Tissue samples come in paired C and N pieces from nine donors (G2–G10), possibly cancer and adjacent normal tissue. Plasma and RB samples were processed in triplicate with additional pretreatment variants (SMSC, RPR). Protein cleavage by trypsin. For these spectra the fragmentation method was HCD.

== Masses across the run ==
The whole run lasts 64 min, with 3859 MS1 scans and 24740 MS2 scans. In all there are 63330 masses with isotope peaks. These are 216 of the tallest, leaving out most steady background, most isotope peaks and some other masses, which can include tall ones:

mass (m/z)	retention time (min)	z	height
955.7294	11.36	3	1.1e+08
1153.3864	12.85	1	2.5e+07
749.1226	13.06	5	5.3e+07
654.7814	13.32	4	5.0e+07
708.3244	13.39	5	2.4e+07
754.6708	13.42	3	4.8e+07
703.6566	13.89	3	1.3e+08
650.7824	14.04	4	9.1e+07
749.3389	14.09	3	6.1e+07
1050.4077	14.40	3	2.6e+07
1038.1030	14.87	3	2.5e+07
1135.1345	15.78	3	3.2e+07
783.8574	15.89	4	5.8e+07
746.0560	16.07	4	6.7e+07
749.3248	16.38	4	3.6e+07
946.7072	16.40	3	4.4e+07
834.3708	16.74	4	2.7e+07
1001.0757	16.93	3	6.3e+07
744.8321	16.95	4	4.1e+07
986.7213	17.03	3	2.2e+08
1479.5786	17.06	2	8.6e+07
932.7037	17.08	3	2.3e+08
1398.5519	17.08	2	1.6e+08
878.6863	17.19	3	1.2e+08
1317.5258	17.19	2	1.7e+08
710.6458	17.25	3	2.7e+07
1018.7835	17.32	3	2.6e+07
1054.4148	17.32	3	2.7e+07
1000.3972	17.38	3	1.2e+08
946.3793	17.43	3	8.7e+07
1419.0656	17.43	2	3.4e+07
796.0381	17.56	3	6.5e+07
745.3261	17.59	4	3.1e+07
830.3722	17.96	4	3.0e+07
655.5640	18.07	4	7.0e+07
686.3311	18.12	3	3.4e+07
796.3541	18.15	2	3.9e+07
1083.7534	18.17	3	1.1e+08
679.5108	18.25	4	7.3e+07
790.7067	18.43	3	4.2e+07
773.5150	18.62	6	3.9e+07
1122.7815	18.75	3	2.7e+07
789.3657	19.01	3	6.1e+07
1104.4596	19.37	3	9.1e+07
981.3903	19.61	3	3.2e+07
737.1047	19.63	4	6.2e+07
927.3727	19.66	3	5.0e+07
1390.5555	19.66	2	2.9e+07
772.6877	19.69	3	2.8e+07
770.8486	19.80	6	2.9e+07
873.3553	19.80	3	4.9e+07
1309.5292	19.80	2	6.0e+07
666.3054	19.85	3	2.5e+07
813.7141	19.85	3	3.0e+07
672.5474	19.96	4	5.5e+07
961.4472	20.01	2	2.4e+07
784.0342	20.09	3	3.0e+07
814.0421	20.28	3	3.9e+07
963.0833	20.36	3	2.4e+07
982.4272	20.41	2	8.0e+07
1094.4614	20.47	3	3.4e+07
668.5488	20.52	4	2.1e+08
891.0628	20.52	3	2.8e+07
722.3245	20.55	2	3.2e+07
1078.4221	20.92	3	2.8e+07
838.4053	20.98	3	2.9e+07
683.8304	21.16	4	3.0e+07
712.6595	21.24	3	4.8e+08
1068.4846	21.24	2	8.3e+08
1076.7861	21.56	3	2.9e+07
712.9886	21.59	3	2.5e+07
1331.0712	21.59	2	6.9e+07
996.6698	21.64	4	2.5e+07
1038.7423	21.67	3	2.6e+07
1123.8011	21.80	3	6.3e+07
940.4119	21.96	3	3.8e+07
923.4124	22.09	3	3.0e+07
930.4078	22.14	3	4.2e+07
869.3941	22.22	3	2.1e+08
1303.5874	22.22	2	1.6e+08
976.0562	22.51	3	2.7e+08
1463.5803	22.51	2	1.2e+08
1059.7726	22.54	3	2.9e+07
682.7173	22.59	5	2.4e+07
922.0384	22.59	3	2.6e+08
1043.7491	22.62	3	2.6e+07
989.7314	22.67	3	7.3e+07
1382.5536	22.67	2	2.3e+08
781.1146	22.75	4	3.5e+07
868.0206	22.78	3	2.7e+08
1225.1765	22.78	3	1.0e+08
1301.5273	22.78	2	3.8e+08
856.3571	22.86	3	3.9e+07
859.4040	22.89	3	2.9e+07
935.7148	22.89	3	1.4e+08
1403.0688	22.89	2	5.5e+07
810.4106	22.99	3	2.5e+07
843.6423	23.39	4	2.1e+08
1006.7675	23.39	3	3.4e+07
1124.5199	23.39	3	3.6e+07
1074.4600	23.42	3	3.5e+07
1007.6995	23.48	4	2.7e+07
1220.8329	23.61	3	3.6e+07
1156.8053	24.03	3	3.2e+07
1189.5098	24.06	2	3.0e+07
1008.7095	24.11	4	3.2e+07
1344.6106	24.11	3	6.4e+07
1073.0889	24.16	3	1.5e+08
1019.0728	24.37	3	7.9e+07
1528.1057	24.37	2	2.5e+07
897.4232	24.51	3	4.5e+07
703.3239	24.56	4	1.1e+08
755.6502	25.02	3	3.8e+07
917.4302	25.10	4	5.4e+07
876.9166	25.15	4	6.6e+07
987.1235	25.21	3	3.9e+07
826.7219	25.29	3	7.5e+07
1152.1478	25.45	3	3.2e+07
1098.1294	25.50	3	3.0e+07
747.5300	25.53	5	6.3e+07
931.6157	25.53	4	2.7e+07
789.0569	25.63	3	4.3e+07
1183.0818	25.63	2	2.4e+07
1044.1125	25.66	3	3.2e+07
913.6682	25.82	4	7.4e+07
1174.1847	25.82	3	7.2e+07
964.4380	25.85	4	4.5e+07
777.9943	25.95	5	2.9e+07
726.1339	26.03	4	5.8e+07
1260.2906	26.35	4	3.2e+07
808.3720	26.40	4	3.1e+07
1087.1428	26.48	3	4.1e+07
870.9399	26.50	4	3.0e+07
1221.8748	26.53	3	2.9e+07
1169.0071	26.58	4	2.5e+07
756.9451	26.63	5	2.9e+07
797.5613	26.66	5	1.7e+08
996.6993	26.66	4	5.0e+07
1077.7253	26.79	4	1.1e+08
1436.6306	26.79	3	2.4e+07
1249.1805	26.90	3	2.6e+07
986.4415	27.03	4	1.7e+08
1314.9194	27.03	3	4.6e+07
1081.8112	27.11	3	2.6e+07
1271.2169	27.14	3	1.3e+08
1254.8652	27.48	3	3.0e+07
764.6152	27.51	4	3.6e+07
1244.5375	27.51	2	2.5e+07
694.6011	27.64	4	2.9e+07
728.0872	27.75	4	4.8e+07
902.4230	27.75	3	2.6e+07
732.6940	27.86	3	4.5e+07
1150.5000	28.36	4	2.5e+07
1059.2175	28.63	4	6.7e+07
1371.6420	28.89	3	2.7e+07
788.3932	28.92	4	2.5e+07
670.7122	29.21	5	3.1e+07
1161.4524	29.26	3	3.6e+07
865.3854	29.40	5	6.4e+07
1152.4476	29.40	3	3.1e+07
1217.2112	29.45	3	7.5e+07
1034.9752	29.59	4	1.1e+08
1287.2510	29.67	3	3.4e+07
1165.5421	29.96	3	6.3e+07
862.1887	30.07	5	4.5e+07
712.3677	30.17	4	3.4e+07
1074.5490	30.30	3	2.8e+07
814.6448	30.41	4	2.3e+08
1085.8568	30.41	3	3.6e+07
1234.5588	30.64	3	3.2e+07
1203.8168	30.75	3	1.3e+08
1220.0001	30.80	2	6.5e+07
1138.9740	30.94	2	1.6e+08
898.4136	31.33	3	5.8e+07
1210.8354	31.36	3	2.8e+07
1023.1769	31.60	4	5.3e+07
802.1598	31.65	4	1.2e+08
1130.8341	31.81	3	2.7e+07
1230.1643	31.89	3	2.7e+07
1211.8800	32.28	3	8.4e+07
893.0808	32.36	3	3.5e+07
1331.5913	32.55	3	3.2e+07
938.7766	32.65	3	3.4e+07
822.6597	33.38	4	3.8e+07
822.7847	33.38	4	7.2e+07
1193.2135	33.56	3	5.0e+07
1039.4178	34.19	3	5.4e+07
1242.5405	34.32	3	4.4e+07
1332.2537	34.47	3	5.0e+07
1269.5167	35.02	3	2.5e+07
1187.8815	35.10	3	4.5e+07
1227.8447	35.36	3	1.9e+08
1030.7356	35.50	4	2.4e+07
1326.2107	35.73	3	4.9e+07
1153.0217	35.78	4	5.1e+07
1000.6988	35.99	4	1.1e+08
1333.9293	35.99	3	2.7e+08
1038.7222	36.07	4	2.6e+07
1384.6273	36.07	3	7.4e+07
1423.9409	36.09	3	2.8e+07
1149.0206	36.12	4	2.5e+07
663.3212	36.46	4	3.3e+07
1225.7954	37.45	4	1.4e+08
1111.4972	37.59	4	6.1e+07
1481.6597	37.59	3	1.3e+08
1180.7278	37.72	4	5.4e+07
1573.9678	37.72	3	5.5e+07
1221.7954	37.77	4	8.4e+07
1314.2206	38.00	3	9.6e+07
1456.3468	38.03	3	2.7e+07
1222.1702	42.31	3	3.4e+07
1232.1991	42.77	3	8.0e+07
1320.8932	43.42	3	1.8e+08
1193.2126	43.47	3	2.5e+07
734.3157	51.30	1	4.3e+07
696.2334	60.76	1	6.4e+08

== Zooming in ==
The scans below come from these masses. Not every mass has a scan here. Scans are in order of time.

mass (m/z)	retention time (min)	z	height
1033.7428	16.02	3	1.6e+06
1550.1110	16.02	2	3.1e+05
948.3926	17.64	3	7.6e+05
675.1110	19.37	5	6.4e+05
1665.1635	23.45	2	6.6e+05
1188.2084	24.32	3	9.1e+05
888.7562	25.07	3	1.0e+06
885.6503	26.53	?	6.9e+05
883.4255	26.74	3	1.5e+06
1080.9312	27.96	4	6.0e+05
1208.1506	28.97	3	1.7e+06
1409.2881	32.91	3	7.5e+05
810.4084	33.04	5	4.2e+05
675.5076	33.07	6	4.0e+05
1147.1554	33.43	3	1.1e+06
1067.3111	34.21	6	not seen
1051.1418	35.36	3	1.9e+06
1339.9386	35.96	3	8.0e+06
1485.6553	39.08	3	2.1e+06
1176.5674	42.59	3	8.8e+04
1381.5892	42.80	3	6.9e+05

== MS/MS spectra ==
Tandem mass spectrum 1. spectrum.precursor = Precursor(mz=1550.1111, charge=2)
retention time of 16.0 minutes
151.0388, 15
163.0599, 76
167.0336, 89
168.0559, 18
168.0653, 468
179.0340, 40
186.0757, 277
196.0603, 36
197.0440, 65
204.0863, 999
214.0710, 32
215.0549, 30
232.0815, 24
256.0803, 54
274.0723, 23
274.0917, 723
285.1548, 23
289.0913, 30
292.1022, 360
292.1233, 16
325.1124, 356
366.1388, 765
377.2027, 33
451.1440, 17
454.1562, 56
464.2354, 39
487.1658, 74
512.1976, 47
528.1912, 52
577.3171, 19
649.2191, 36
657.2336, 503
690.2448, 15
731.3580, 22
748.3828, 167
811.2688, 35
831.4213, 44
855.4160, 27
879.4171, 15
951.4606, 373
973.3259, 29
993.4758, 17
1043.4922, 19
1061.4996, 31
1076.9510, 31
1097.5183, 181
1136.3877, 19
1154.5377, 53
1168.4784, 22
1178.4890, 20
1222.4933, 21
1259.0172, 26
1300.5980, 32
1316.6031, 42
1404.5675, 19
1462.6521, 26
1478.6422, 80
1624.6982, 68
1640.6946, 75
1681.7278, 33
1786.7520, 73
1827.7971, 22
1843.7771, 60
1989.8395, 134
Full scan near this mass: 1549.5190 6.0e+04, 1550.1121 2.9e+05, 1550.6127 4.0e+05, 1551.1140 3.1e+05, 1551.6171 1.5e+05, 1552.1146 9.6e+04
Labelled peaks:
- 168.0653: ox HexNAc-2H2O
- 186.0757: ox HexNAc-H2O
- 204.0863: ox HexNAc
- 274.0917: ox NeuAc-H2O
- 285.1548: b3
- 292.1022: ox NeuAc
- 366.1388: ox HexHexNAc
- 377.2027: y3
- 464.2354: y4
- 512.1976: ox HexHexNAcFuc
- 528.1912: ox Hex2HexNAc
- 577.3171: y5
- 657.2336: ox HexHexNAcNeuAc
- 748.3828: Y0
- 951.4606: Y1
- 1097.5183: Y1+Fuc
- 1154.5377: Y2
- 1300.5980: Y2+Fuc
- 1316.6031: Y3
- 1478.6422: Y4
- 1640.6946: Y5
Best match: GN(HexNAc4Hex5Fuc1NeuAc2)LSTEK [strong]

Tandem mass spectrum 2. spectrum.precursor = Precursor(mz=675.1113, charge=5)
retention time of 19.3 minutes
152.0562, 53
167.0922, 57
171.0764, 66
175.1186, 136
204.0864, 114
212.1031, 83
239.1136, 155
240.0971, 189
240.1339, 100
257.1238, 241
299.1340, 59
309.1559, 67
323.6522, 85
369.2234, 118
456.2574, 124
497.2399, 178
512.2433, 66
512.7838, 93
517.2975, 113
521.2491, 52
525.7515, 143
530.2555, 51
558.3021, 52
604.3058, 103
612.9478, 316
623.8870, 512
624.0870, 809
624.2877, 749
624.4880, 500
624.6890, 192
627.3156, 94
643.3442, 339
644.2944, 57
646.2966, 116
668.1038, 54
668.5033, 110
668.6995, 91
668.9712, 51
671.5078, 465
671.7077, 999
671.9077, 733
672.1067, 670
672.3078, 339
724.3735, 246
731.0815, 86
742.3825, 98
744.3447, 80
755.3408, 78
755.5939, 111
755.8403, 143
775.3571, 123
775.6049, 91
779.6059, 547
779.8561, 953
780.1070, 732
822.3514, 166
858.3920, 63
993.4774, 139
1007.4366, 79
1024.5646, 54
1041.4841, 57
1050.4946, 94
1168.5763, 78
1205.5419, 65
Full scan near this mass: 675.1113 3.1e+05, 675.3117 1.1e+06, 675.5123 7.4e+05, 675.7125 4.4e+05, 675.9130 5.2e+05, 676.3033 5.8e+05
Labelled peaks:
- 175.1186: y1
- 239.1136: b2-H2O
- 240.0971: b2-NH3
- 257.1238: b2
- 299.1340: internal PNS
- 309.1559: internal PPN
- 369.2234: y3
- 456.2574: y4
- 497.2399: y9^2
- 623.8870: y28^5
- 624.0870: y28^5 M+1
- 624.2877: y28^5 M+2
- 624.4880: y28^5 M+3
- 671.5078: precursor-H2O^5
- 671.7077: precursor-NH3^5
- 671.9077: precursor-NH3^5 M+1
- 672.1067: precursor-NH3^5 M+2
- 672.3078: precursor-NH3^5 M+3
- 755.3408: b20^3
- 858.3920: y23^3
- 993.4774: y9
- 1205.5419: y11
Best match: QQPPNSFSQQH(cam)SETQGAEKPDPESSHSPPR [very weak]; or QQPPNSFSQQHSETQGAEK(cam)PDPESSHSPPR [very weak]
Too few site-determining ions to place the modification firmly.

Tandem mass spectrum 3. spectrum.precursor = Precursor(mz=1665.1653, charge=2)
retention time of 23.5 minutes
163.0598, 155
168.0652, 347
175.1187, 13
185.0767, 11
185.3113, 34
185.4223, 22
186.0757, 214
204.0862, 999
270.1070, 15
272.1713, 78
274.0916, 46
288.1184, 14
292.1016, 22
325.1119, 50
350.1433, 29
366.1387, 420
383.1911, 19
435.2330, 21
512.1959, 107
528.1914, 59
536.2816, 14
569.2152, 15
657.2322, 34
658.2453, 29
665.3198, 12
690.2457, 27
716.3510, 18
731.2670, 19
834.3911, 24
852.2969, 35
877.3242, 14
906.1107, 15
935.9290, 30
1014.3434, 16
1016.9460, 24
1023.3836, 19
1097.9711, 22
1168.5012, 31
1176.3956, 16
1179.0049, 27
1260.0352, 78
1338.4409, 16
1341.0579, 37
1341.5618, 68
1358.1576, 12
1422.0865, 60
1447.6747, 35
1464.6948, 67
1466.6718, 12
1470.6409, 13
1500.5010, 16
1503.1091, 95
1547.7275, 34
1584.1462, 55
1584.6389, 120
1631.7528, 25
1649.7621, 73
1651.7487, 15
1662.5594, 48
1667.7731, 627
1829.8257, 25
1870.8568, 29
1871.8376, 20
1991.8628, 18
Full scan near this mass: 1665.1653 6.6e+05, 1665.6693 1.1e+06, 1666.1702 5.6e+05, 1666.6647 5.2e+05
Labelled peaks:
- 168.0652: ox HexNAc-2H2O
- 175.1187: y1
- 186.0757: ox HexNAc-H2O
- 204.0862: ox HexNAc
- 270.1070: b3-H2O
- 272.1713: y2
- 288.1184: b3
- 366.1387: ox HexHexNAc
- 383.1911: b4-H2O
- 435.2330: y3
- 528.1914: ox Hex2HexNAc
- 536.2816: y4
- 665.3198: y5
- 834.3911: Y1^2
- 935.9290: Y2^2
- 1016.9460: Y3^2
- 1179.0049: Y5^2
- 1464.6948: Y0
- 1667.7731: Y1
- 1870.8568: Y2
Best match: EASIVGENETYPR carrying about 1865 Da of N-glycan of unsettled composition [strong]

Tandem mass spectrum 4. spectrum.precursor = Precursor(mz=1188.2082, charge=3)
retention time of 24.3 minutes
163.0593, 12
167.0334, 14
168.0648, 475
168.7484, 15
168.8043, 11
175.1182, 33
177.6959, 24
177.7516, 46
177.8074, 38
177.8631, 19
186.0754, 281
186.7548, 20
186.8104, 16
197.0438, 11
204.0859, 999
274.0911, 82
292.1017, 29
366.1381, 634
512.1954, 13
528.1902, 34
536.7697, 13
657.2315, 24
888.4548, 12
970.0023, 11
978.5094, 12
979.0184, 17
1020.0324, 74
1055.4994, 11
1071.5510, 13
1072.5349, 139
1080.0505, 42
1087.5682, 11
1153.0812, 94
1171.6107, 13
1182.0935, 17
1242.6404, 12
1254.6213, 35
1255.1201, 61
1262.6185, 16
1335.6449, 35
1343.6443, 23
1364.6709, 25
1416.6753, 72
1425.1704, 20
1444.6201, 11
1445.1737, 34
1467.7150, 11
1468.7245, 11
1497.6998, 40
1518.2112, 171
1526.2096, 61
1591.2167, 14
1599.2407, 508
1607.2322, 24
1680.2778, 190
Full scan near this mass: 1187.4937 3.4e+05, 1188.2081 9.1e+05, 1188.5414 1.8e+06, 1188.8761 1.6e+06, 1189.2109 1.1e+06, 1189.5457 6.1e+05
Labelled peaks:
- 168.0648: ox HexNAc-2H2O
- 175.1182: y1
- 186.0754: ox HexNAc-H2O
- 204.0859: ox HexNAc
- 366.1381: ox HexHexNAc
- 512.1954: ox HexHexNAcFuc
- 528.1902: ox Hex2HexNAc
- 536.7697: y11^2
- 888.4548: y9
- 978.5094: Y0^2
- 979.0184: Y0^2 M+1
- 1055.4994: y11-NH3
- 1072.5349: y11
- 1080.0505: Y1^2
- 1153.0812: Y1+Fuc^2
- 1171.6107: y12
- 1242.6404: y13
- 1254.6213: Y2+Fuc^2
- 1255.1201: Y2+Fuc^2 M+1
- 1262.6185: Y3^2
- 1343.6443: Y4^2
Best match: RANTSALAVPSPVSNSASAR plus an N-glycan near 1607 Da; its composition is open [strong]

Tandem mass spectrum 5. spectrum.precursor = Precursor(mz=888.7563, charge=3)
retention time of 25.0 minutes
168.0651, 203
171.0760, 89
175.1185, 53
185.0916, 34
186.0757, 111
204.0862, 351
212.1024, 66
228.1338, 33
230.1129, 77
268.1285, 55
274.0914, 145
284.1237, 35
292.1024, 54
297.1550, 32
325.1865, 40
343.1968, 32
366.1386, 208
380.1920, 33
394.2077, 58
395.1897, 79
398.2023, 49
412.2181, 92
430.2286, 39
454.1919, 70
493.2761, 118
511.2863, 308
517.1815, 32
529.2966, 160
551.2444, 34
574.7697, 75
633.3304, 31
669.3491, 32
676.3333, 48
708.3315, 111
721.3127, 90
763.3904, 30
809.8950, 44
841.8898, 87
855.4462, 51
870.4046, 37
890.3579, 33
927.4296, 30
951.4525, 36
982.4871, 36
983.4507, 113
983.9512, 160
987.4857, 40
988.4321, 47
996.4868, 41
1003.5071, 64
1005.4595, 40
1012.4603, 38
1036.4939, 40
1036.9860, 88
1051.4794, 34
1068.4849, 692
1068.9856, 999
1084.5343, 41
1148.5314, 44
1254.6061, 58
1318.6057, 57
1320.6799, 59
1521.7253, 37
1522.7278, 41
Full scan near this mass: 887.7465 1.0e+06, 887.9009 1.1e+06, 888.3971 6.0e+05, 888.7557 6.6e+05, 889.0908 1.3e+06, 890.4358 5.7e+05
Labelled peaks:
- 175.1185: y1
- 212.1024: b2-H2O
- 230.1129: b2
- 268.1285: internal P(ox)GP
- 284.1237: internal P(ox)GP(ox)
- 325.1865: b3-H2O
- 343.1968: b3
- 412.2181: b4-H2O
- 430.2286: b4
- 454.1919: internal P(ox)GP(ox)P(ox)G
- 511.2863: b5-H2O
- 529.2966: b5
- 551.2444: internal P(ox)GP(ox)P(ox)GP
- 574.7697: y12^2
- 633.3304: y7
- 676.3333: y15-CH4SO^2
- 708.3315: y15^2
- 809.8950: y18-CH4SO^2
- 841.8898: y18^2
- 870.4046: y19^2
- 951.4525: y21-CH4SO^2
- 982.4871: b10
- 983.4507: y21^2
- 983.9512: y21^2 M+1
- 987.4857: y11-CH4SO
- 1051.4794: y11
- 1068.4849: y23^2
- 1068.9856: y23^2 M+1
- 1084.5343: y12-CH4SO
- 1148.5314: y12
- 1254.6061: y14-CH4SO
- 1318.6057: y14
- 1521.7253: y17-CH4SO
- 1522.7278: y17-CH4SO M+1
Best match: QTISVP(ox)GP(ox)P(ox)GPP(ox)GPP(ox)GPP(ox)GTM(ox)GASSGVR [very weak]

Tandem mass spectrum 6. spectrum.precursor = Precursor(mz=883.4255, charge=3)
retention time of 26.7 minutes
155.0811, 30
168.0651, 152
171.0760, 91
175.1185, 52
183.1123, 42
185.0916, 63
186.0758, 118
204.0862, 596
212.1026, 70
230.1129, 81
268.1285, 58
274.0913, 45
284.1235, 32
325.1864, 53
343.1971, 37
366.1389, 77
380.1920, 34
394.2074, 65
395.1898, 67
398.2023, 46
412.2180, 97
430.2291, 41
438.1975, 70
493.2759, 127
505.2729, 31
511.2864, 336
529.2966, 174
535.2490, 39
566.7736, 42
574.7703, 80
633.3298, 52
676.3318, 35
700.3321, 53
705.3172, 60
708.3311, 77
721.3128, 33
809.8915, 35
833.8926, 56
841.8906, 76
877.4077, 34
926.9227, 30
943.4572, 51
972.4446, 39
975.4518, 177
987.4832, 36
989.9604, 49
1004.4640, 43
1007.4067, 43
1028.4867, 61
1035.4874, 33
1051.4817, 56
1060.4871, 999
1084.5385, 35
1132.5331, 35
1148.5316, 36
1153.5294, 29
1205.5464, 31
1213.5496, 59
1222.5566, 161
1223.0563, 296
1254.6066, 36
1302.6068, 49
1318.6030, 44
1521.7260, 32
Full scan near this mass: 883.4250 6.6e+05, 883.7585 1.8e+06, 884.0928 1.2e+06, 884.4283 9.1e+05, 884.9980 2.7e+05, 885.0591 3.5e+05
Labelled peaks:
- 155.0811: internal GP
- 171.0760: internal P(ox)G
- 175.1185: y1
- 212.1026: b2-H2O
- 230.1129: b2
- 268.1285: internal P(ox)GP
- 325.1864: b3-H2O
- 343.1971: b3
- 412.2180: b4-H2O
- 430.2291: b4
- 438.1975: internal P(ox)GPP(ox)G
- 505.2729: y5
- 511.2864: b5-H2O
- 529.2966: b5
- 535.2490: internal P(ox)GPP(ox)GP
- 574.7703: y12^2
- 633.3298: y7
- 676.3318: y15-CH4SO^2
- 708.3311: y15^2
- 809.8915: y18-CH4SO^2
- 841.8906: y18^2
- 926.9227: y20^2
- 943.4572: y21-CH4SO^2
- 975.4518: y21^2
- 987.4832: y11-CH4SO
- 1028.4867: y23-CH4SO^2
- 1051.4817: y11
- 1060.4871: y23^2
- 1084.5385: y12-CH4SO
- 1148.5316: y12
- 1153.5294: y25^2
- 1205.5464: y13
- 1254.6066: y14-CH4SO
- 1318.6030: y14
- 1521.7260: y17-CH4SO
Best match: QTISVP(ox)GPP(ox)GPP(ox)GPP(ox)GPP(ox)GTM(ox)GASSGVR [weak]

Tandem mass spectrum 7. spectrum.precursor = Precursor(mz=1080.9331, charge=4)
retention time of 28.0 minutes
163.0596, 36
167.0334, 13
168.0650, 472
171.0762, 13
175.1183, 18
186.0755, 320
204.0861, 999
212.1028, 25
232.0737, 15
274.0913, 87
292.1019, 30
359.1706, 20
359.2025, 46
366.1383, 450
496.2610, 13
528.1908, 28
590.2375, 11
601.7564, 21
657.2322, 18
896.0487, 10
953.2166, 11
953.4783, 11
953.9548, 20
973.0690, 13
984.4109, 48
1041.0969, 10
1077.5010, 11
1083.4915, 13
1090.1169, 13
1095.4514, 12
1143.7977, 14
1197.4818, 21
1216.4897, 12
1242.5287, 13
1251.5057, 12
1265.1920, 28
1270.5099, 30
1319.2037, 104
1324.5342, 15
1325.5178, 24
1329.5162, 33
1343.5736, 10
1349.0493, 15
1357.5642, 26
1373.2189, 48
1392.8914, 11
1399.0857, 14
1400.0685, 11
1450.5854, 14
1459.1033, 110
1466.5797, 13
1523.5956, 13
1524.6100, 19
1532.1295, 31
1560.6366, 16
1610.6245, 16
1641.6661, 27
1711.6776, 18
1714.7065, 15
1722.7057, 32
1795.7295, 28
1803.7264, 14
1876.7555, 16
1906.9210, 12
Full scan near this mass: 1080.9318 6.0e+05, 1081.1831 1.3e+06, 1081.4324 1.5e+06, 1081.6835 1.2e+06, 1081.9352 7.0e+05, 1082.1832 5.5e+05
Labelled peaks:
- 168.0650: ox HexNAc-2H2O
- 175.1183: y1
- 186.0755: ox HexNAc-H2O
- 204.0861: ox HexNAc
- 212.1028: internal PN
- 232.0737: b2
- 359.1706: internal PNF
- 359.2025: y3
- 366.1383: ox HexHexNAc
- 496.2610: y4
- 528.1908: ox Hex2HexNAc
- 590.2375: b5
- 973.0690: Y1^3
- 984.4109: y8
- 1095.4514: y9-NH3
- 1270.5099: b22^2
- 1329.5162: y11
- 1357.5642: Y0^2
- 1459.1033: Y1^2
- 1466.5797: y12
- 1523.5956: y13
- 1524.6100: y13 M+1
- 1532.1295: Y1+Fuc^2
- 1560.6366: Y2^2
- 1610.6245: y14
- 1641.6661: Y3^2
- 1711.6776: y15
- 1722.7057: Y4^2
- 1803.7264: Y5^2
Best match: C(cam)APNFWNLTSGHGC(cam)QPC(cam)AC(cam)HPSR, glycosylated (about 1607 Da of glycan, composition uncertain) [strong]

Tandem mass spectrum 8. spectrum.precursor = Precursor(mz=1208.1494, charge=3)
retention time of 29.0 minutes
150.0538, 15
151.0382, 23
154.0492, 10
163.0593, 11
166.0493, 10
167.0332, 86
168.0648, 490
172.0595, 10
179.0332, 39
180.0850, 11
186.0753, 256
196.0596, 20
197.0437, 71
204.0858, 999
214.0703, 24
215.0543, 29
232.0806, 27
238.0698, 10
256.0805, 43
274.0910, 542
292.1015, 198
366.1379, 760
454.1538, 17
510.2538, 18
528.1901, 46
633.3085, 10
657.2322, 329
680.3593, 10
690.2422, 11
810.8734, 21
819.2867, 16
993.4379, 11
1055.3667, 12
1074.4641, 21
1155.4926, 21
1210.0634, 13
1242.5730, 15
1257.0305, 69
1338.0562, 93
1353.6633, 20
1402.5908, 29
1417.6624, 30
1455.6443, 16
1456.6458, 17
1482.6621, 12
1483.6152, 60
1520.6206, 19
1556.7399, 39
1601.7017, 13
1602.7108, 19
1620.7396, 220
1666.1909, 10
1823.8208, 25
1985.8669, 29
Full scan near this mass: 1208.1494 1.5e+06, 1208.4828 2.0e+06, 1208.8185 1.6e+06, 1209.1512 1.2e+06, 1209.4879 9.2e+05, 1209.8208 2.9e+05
Labelled peaks: no assignments
Best match: not identified

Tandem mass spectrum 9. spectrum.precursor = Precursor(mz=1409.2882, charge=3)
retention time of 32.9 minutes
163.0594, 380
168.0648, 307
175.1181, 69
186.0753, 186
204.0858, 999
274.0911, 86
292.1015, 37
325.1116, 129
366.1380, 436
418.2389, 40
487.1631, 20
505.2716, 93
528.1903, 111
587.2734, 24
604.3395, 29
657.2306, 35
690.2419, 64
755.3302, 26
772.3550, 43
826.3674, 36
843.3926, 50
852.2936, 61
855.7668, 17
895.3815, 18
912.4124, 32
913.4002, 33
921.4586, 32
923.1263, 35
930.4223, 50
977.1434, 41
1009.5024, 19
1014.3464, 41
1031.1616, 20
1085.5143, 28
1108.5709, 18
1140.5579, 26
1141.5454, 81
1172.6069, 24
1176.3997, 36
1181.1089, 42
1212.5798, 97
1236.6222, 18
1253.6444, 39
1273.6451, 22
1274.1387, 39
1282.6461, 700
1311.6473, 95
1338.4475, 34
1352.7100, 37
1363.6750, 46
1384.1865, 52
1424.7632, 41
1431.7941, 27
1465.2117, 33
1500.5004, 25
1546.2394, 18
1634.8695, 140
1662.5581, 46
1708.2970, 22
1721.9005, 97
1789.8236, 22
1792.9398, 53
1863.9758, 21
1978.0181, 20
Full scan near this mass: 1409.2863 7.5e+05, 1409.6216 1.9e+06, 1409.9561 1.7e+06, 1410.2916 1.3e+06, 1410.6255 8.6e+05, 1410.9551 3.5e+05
Labelled peaks:
- 168.0648: ox HexNAc-2H2O
- 175.1181: y1
- 186.0753: ox HexNAc-H2O
- 204.0858: ox HexNAc
- 366.1380: ox HexHexNAc
- 418.2389: y4
- 505.2716: y5
- 528.1903: ox Hex2HexNAc
- 587.2734: b6
- 604.3395: y6
- 755.3302: b8-NH3
- 772.3550: b8
- 826.3674: b9-NH3
- 843.3926: b9
- 912.4124: b10-H2O
- 913.4002: b10-NH3
- 923.1263: Y2^3
- 930.4223: b10
- 977.1434: Y3^3
- 1009.5024: y10
- 1031.1616: Y4^3
- 1108.5709: y11
- 1140.5579: b12
- 1181.1089: Y0^2
- 1236.6222: b13-NH3
- 1253.6444: b13
- 1282.6461: Y1^2
- 1352.7100: b14
- 1384.1865: Y2^2
- 1431.7941: y14
- 1465.2117: Y3^2
- 1546.2394: Y4^2
Best match: VTNSNANAASPLIVAGYNVSGSVR carrying about 1865 Da of N-glycan of unsettled composition [strong]

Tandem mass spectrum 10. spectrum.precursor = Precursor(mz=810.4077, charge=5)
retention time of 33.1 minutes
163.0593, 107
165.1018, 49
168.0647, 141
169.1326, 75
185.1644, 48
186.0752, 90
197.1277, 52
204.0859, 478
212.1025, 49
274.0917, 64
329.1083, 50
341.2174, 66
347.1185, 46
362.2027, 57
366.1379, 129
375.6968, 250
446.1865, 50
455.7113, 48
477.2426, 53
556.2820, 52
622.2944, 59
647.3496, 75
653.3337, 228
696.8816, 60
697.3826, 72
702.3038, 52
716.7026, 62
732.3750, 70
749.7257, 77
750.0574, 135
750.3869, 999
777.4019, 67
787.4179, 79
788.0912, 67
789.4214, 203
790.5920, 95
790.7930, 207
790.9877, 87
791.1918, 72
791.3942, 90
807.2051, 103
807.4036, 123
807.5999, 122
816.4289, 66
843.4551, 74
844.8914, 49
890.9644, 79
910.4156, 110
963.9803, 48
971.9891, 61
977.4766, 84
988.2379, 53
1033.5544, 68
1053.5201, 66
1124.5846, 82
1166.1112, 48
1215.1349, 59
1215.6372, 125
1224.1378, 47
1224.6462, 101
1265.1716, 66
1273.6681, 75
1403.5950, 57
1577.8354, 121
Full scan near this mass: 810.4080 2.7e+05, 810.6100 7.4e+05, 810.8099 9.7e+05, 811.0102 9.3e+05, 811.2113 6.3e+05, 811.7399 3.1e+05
Labelled peaks:
- 169.1326: a2
- 197.1277: b2
- 212.1025: internal PGG
- 341.2174: internal IQV
- 347.1185: internal GSSD
- 362.2027: y3
- 375.6968: y7^2
- 455.7113: y8^2
- 556.2820: y5
- 647.3496: b12^2
- 653.3337: y6
- 696.8816: b13^2
- 697.3826: b13^2 M+1
- 702.3038: y13^2
- 732.3750: y7-H2O
- 749.7257: b20^3
- 750.0574: b20^3 M+1
- 750.3869: y7
- 787.4179: b21^3
- 790.5920: y36^5
- 790.7930: y36^5 M+1
- 790.9877: y36^5 M+2
- 791.1918: y36^5 M+3
- 816.4289: b22^3
- 844.8914: y16^2
- 910.4156: y8
- 1215.1349: b22-H2O^2
- 1215.6372: b22-NH3^2
- 1224.1378: b22^2
- 1224.6462: b22^2 M+1
- 1265.1716: b23-NH3^2
- 1273.6681: b23^2
- 1403.5950: y13
Best match: VPGGLAEHKYIQVVYLHNNNISVVGSSDFC(cam)PPGHNTK [strong]

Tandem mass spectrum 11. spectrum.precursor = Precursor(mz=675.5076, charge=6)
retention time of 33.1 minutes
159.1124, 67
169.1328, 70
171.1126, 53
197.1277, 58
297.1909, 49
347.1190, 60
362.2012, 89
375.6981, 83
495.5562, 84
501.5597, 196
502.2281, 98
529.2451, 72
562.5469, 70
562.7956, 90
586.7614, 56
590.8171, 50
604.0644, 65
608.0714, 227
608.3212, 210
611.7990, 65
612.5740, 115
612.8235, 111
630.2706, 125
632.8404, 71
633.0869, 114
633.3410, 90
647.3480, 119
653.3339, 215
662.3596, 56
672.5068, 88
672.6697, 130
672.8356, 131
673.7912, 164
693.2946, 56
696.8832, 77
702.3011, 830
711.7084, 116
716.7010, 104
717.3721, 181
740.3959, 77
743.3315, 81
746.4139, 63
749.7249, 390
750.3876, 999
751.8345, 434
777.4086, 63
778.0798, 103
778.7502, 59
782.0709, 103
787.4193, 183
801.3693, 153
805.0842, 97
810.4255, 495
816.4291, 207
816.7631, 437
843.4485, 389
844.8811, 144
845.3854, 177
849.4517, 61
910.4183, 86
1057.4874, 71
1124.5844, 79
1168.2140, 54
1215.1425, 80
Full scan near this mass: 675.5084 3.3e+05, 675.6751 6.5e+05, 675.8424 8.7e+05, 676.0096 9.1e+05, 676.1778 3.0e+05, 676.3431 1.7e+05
Same neutral mass as scan 10, at another charge and at about the same time. The peaks in common include scan 10's b22^3, y3, y6, y7, y7^2, y8, y13^2 and y16^2.
Labelled peaks:
- 169.1328: a2
- 171.1126: internal GL
- 197.1277: b2
- 347.1190: internal GSSD
- 362.2012: y3
- 375.6981: y7^2
- 501.5597: y14^3
- 529.2451: y9^2
- 586.7614: y10^2
- 630.2706: y11^2
- 647.3480: b12^2
- 653.3339: y6
- 672.5068: precursor-H2O^6
- 672.6697: precursor-NH3^6
- 672.8356: precursor-NH3^6 M+1
- 673.7912: y12^2
- 693.2946: y13-H2O^2
- 696.8832: b13^2
- 702.3011: y13^2
- 711.7084: b19^3
- 746.4139: b14^2
- 749.7249: b20^3
- 750.3876: y7
- 751.8345: y14^2
- 787.4193: b21^3
- 801.3693: y15^2
- 816.4291: b22^3
- 816.7631: b22^3 M+1
- 844.8811: y16^2
- 845.3854: y16^2 M+1
- 849.4517: b23^3
- 910.4183: y8
- 1057.4874: y9
- 1215.1425: b22-H2O^2
Best match: VPGGLAEHKYIQVVYLHNNNISVVGSSDFC(cam)PPGHNTK [very strong]

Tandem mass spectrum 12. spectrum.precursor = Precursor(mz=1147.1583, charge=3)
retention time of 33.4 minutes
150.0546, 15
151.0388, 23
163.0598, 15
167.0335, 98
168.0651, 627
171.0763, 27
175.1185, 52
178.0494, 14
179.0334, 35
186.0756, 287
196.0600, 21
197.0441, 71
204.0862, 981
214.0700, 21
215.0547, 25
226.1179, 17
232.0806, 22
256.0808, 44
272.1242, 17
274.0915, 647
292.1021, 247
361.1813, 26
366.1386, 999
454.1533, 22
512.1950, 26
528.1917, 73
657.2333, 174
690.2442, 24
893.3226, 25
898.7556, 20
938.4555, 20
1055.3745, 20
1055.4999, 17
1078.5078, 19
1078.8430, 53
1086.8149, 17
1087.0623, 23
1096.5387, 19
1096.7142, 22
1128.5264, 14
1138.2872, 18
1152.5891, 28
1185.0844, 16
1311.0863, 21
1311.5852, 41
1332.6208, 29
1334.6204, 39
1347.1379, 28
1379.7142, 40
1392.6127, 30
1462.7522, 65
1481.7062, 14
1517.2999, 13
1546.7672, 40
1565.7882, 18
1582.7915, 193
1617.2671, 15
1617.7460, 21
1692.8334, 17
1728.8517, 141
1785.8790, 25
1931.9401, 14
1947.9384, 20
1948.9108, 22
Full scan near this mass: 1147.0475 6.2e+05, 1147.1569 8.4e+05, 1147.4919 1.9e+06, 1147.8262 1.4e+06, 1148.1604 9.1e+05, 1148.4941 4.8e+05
Labelled peaks:
- 168.0651: ox HexNAc-2H2O
- 175.1185: y1
- 186.0756: ox HexNAc-H2O
- 204.0862: ox HexNAc
- 274.0915: ox NeuAc-H2O
- 292.1021: ox NeuAc
- 361.1813: y3
- 366.1386: ox HexHexNAc
- 512.1950: ox HexHexNAcFuc
- 528.1917: ox Hex2HexNAc
- 657.2333: ox HexHexNAcNeuAc
- 938.4555: y8
- 1055.4999: Y4^2
- 1152.5891: y10
- 1379.7142: Y0
- 1582.7915: Y1
- 1728.8517: Y1+Fuc
- 1785.8790: Y2
- 1931.9401: Y2+Fuc
- 1947.9384: Y3
Best match: N(HexNAc4Hex5Fuc1NeuAc1)ITLAYTLEADR [strong]

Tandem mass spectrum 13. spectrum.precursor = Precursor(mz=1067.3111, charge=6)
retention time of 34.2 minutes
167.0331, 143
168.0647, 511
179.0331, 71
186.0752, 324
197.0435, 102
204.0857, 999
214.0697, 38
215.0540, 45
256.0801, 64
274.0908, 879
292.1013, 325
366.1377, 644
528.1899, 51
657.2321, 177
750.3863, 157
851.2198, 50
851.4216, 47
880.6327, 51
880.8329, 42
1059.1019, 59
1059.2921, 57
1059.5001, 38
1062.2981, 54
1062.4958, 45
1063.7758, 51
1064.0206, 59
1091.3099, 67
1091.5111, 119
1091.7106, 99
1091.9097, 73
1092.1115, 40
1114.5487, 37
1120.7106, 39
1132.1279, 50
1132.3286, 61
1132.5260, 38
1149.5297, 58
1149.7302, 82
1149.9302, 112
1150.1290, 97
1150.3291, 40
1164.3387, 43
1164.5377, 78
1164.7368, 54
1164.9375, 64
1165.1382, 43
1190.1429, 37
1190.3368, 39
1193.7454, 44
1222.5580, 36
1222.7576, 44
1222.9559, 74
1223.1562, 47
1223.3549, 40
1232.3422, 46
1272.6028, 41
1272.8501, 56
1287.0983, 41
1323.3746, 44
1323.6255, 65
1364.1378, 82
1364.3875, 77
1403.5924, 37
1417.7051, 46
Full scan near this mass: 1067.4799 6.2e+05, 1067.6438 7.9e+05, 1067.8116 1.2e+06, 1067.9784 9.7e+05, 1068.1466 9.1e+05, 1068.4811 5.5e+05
Labelled peaks: no assignments
Best match: unassigned

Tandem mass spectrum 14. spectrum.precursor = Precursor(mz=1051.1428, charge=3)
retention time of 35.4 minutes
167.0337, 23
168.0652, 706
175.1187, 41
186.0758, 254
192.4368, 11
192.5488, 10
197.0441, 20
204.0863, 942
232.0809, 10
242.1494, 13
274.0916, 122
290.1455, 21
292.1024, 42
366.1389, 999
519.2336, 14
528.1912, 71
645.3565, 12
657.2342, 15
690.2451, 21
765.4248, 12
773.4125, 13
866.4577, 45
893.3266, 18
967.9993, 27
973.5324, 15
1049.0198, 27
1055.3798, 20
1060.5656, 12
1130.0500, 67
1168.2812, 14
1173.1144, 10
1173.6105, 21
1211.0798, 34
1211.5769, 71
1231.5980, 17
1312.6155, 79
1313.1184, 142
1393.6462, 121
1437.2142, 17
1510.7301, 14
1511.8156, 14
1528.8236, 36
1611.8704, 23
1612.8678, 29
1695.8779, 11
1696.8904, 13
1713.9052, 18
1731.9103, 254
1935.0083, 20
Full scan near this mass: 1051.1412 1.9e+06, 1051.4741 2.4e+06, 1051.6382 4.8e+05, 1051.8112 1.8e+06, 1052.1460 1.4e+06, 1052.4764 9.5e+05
Labelled peaks:
- 168.0652: ox HexNAc-2H2O
- 175.1187: y1
- 186.0758: ox HexNAc-H2O
- 204.0863: ox HexNAc
- 242.1494: b3
- 290.1455: y2
- 366.1389: ox HexHexNAc
- 528.1912: ox Hex2HexNAc
- 645.3565: y5
- 773.4125: y6
- 967.9993: Y2^2
- 973.5324: y8
- 1049.0198: Y3^2
- 1060.5656: y9
- 1130.0500: Y4^2
- 1211.0798: Y5^2
- 1211.5769: Y5^2 M+1
- 1528.8236: Y0
- 1731.9103: Y1
Best match: LGALNSSLQLLEDR, glycosylated (about 1623 Da of glycan, composition uncertain) [strong]

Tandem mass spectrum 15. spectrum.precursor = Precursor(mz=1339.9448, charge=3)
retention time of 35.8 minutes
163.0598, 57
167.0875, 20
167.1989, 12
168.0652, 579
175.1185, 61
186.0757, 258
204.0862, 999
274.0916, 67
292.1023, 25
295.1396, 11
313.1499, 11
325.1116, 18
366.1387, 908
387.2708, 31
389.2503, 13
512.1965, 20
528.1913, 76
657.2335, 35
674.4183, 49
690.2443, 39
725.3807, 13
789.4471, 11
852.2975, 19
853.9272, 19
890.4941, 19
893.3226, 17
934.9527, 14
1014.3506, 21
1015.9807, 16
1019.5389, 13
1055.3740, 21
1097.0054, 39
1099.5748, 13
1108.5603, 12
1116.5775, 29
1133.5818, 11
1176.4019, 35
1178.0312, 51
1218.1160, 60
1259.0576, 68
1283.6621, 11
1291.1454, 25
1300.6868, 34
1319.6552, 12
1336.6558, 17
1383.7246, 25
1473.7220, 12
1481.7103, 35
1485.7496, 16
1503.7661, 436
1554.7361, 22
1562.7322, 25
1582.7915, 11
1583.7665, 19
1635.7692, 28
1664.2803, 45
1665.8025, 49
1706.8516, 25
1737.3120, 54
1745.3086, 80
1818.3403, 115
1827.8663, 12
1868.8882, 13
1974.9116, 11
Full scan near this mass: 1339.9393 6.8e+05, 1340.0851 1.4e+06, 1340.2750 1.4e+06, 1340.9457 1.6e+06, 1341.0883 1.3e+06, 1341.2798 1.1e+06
Labelled peaks:
- 168.0652: ox HexNAc-2H2O
- 175.1185: y1
- 186.0757: ox HexNAc-H2O
- 204.0862: ox HexNAc
- 295.1396: internal PTN-H2O
- 313.1499: internal PTN
- 366.1387: ox HexHexNAc
- 387.2708: y3
- 528.1913: ox Hex2HexNAc
- 674.4183: y6
- 725.3807: b7
- 789.4471: y7
- 890.4941: y8
- 1019.5389: y9
- 1099.5748: b10
- 1116.5775: Y0^2
- 1133.5818: y10
- 1218.1160: Y1^2
- 1319.6552: Y2^2
- 1481.7103: Y4^2
- 1562.7322: Y5^2
- 1827.8663: b17-H2O
Best match: LDAPTNLQFVNETDSTVLVR carrying about 1785 Da of N-glycan of unsettled composition, taking the precursor as the M+1 isotope peak [strong]

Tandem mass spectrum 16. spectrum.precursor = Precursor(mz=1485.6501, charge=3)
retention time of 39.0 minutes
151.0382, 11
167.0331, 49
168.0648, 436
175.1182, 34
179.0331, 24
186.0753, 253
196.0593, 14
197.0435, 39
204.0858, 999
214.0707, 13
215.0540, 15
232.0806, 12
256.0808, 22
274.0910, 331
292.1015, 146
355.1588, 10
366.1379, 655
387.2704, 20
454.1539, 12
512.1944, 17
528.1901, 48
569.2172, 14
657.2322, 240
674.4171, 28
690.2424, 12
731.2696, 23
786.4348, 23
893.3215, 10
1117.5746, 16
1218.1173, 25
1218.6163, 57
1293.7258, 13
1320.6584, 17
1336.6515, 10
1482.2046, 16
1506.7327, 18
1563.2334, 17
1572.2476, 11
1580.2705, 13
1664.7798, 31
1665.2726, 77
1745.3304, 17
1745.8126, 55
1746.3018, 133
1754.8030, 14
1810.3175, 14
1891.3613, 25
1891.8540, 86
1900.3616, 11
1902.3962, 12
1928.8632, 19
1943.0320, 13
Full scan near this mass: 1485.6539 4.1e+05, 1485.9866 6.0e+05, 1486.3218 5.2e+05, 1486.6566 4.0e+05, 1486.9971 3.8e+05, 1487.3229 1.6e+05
Labelled peaks: no assignments
Best match: not identified

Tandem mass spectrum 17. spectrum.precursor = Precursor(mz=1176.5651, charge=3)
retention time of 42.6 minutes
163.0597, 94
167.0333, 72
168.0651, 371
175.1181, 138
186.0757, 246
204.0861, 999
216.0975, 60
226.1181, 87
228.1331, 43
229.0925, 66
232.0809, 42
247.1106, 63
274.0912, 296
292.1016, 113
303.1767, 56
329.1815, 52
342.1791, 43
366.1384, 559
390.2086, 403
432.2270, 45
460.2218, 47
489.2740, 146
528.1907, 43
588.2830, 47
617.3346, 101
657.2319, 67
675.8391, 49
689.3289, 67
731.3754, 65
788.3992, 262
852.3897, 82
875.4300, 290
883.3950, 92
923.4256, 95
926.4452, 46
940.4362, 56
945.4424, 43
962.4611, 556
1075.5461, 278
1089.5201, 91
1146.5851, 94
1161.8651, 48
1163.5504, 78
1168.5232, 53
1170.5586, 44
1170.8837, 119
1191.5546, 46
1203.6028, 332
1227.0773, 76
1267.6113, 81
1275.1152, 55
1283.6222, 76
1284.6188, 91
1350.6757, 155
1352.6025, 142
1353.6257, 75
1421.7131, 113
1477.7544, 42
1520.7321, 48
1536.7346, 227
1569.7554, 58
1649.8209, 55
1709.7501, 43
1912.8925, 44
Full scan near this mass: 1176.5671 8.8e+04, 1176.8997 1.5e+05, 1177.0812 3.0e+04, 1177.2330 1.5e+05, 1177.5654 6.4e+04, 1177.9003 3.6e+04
Labelled peaks:
- 175.1181: y1
- 216.0975: internal SQ
- 228.1331: internal QV
- 229.0925: internal NN
- 303.1767: y2
- 329.1815: internal TGGL
- 342.1791: internal VQN
- 390.2086: y3
- 432.2270: a5
- 460.2218: b5
- 489.2740: y4
- 588.2830: b6
- 617.3346: y6
- 675.8391: y14^2
- 689.3289: b7
- 731.3754: y7
- 788.3992: y8
- 852.3897: b8
- 875.4300: y9
- 923.4256: b9
- 945.4424: y10-NH3
- 962.4611: y10
- 1075.5461: y11
- 1146.5851: y12
- 1170.5586: precursor-H2O^3
- 1170.8837: precursor-NH3^3
- 1203.6028: y13
- 1350.6757: y14
- 1352.6025: b13
- 1421.7131: y15
- 1536.7346: y16
- 1649.8209: y17
Best match: MTGGLQTYASDQVQNNGLIDAFGALSSGNGAVSQR [very strong]

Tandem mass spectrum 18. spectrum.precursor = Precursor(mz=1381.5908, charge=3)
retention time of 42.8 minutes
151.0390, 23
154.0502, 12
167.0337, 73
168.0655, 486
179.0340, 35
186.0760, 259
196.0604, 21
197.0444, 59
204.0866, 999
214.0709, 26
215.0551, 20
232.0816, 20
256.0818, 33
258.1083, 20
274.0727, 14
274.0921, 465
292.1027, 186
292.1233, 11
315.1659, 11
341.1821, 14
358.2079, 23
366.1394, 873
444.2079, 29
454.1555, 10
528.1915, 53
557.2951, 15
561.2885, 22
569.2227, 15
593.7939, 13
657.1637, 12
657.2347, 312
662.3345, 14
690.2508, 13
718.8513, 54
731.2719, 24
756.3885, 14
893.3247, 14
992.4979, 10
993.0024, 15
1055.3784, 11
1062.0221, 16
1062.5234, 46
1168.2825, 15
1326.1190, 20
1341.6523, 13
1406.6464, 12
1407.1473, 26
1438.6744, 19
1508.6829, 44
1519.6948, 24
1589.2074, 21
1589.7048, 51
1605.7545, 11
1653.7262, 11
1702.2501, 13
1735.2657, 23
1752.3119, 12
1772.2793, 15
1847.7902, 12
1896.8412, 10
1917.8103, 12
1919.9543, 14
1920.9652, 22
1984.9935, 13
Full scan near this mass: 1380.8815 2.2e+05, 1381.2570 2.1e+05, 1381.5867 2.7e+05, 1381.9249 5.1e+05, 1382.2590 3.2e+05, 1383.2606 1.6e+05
Labelled peaks:
- 168.0655: ox HexNAc-2H2O
- 186.0760: ox HexNAc-H2O
- 204.0866: ox HexNAc
- 258.1083: internal QE
- 315.1659: b3
- 341.1821: y3-NH3
- 358.2079: y3
- 366.1394: ox HexHexNAc
- 444.2079: b4
- 528.1915: ox Hex2HexNAc
- 557.2951: b5
- 756.3885: b7
- 1062.0221: Y1^2
- 1406.6464: Y5^2
- 1407.1473: Y5^2 M+1
- 1919.9543: Y0
- 1920.9652: Y0 M+1
Best match: SVQEIQATFFYFTPNK with an N-glycan of about 2223 Da, composition not settled [strong]

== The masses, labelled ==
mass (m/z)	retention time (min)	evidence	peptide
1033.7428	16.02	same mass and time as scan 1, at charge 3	GN(HexNAc4Hex5Fuc1NeuAc2)LSTEK
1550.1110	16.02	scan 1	GN(HexNAc4Hex5Fuc1NeuAc2)LSTEK
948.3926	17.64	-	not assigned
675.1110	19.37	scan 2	QQPPNSFSQQH(cam)SETQGAEKPDPESSHSPPR (only a guess)
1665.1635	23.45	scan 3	EASIVGENETYPR, glycosylated (about 1865 Da of glycan, composition uncertain)
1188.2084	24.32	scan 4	RANTSALAVPSPVSNSASAR carrying about 1607 Da of N-glycan of unsettled composition
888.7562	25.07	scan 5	QTISVP(ox)GP(ox)P(ox)GPP(ox)GPP(ox)GPP(ox)GTM(ox)GASSGVR (only a guess)
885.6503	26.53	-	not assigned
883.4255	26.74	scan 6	QTISVP(ox)GPP(ox)GPP(ox)GPP(ox)GPP(ox)GTM(ox)GASSGVR (uncertain)
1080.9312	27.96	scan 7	C(cam)APNFWNLTSGHGC(cam)QPC(cam)AC(cam)HPSR with an N-glycan of about 1607 Da, composition not settled
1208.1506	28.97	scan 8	not assigned
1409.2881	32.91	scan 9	VTNSNANAASPLIVAGYNVSGSVR with an N-glycan of about 1865 Da, composition not settled
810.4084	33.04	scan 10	VPGGLAEHKYIQVVYLHNNNISVVGSSDFC(cam)PPGHNTK
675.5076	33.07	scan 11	VPGGLAEHKYIQVVYLHNNNISVVGSSDFC(cam)PPGHNTK
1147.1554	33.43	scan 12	N(HexNAc4Hex5Fuc1NeuAc1)ITLAYTLEADR
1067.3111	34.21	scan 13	not assigned
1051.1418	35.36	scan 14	LGALNSSLQLLEDR plus an N-glycan near 1623 Da; its composition is open
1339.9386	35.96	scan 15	LDAPTNLQFVNETDSTVLVR, glycosylated (about 1785 Da of glycan, composition uncertain), taking the precursor as the M+1 isotope peak
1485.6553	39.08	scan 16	not assigned
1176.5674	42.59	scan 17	MTGGLQTYASDQVQNNGLIDAFGALSSGNGAVSQR
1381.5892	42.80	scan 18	SVQEIQATFFYFTPNK, glycosylated (about 2223 Da of glycan, composition uncertain)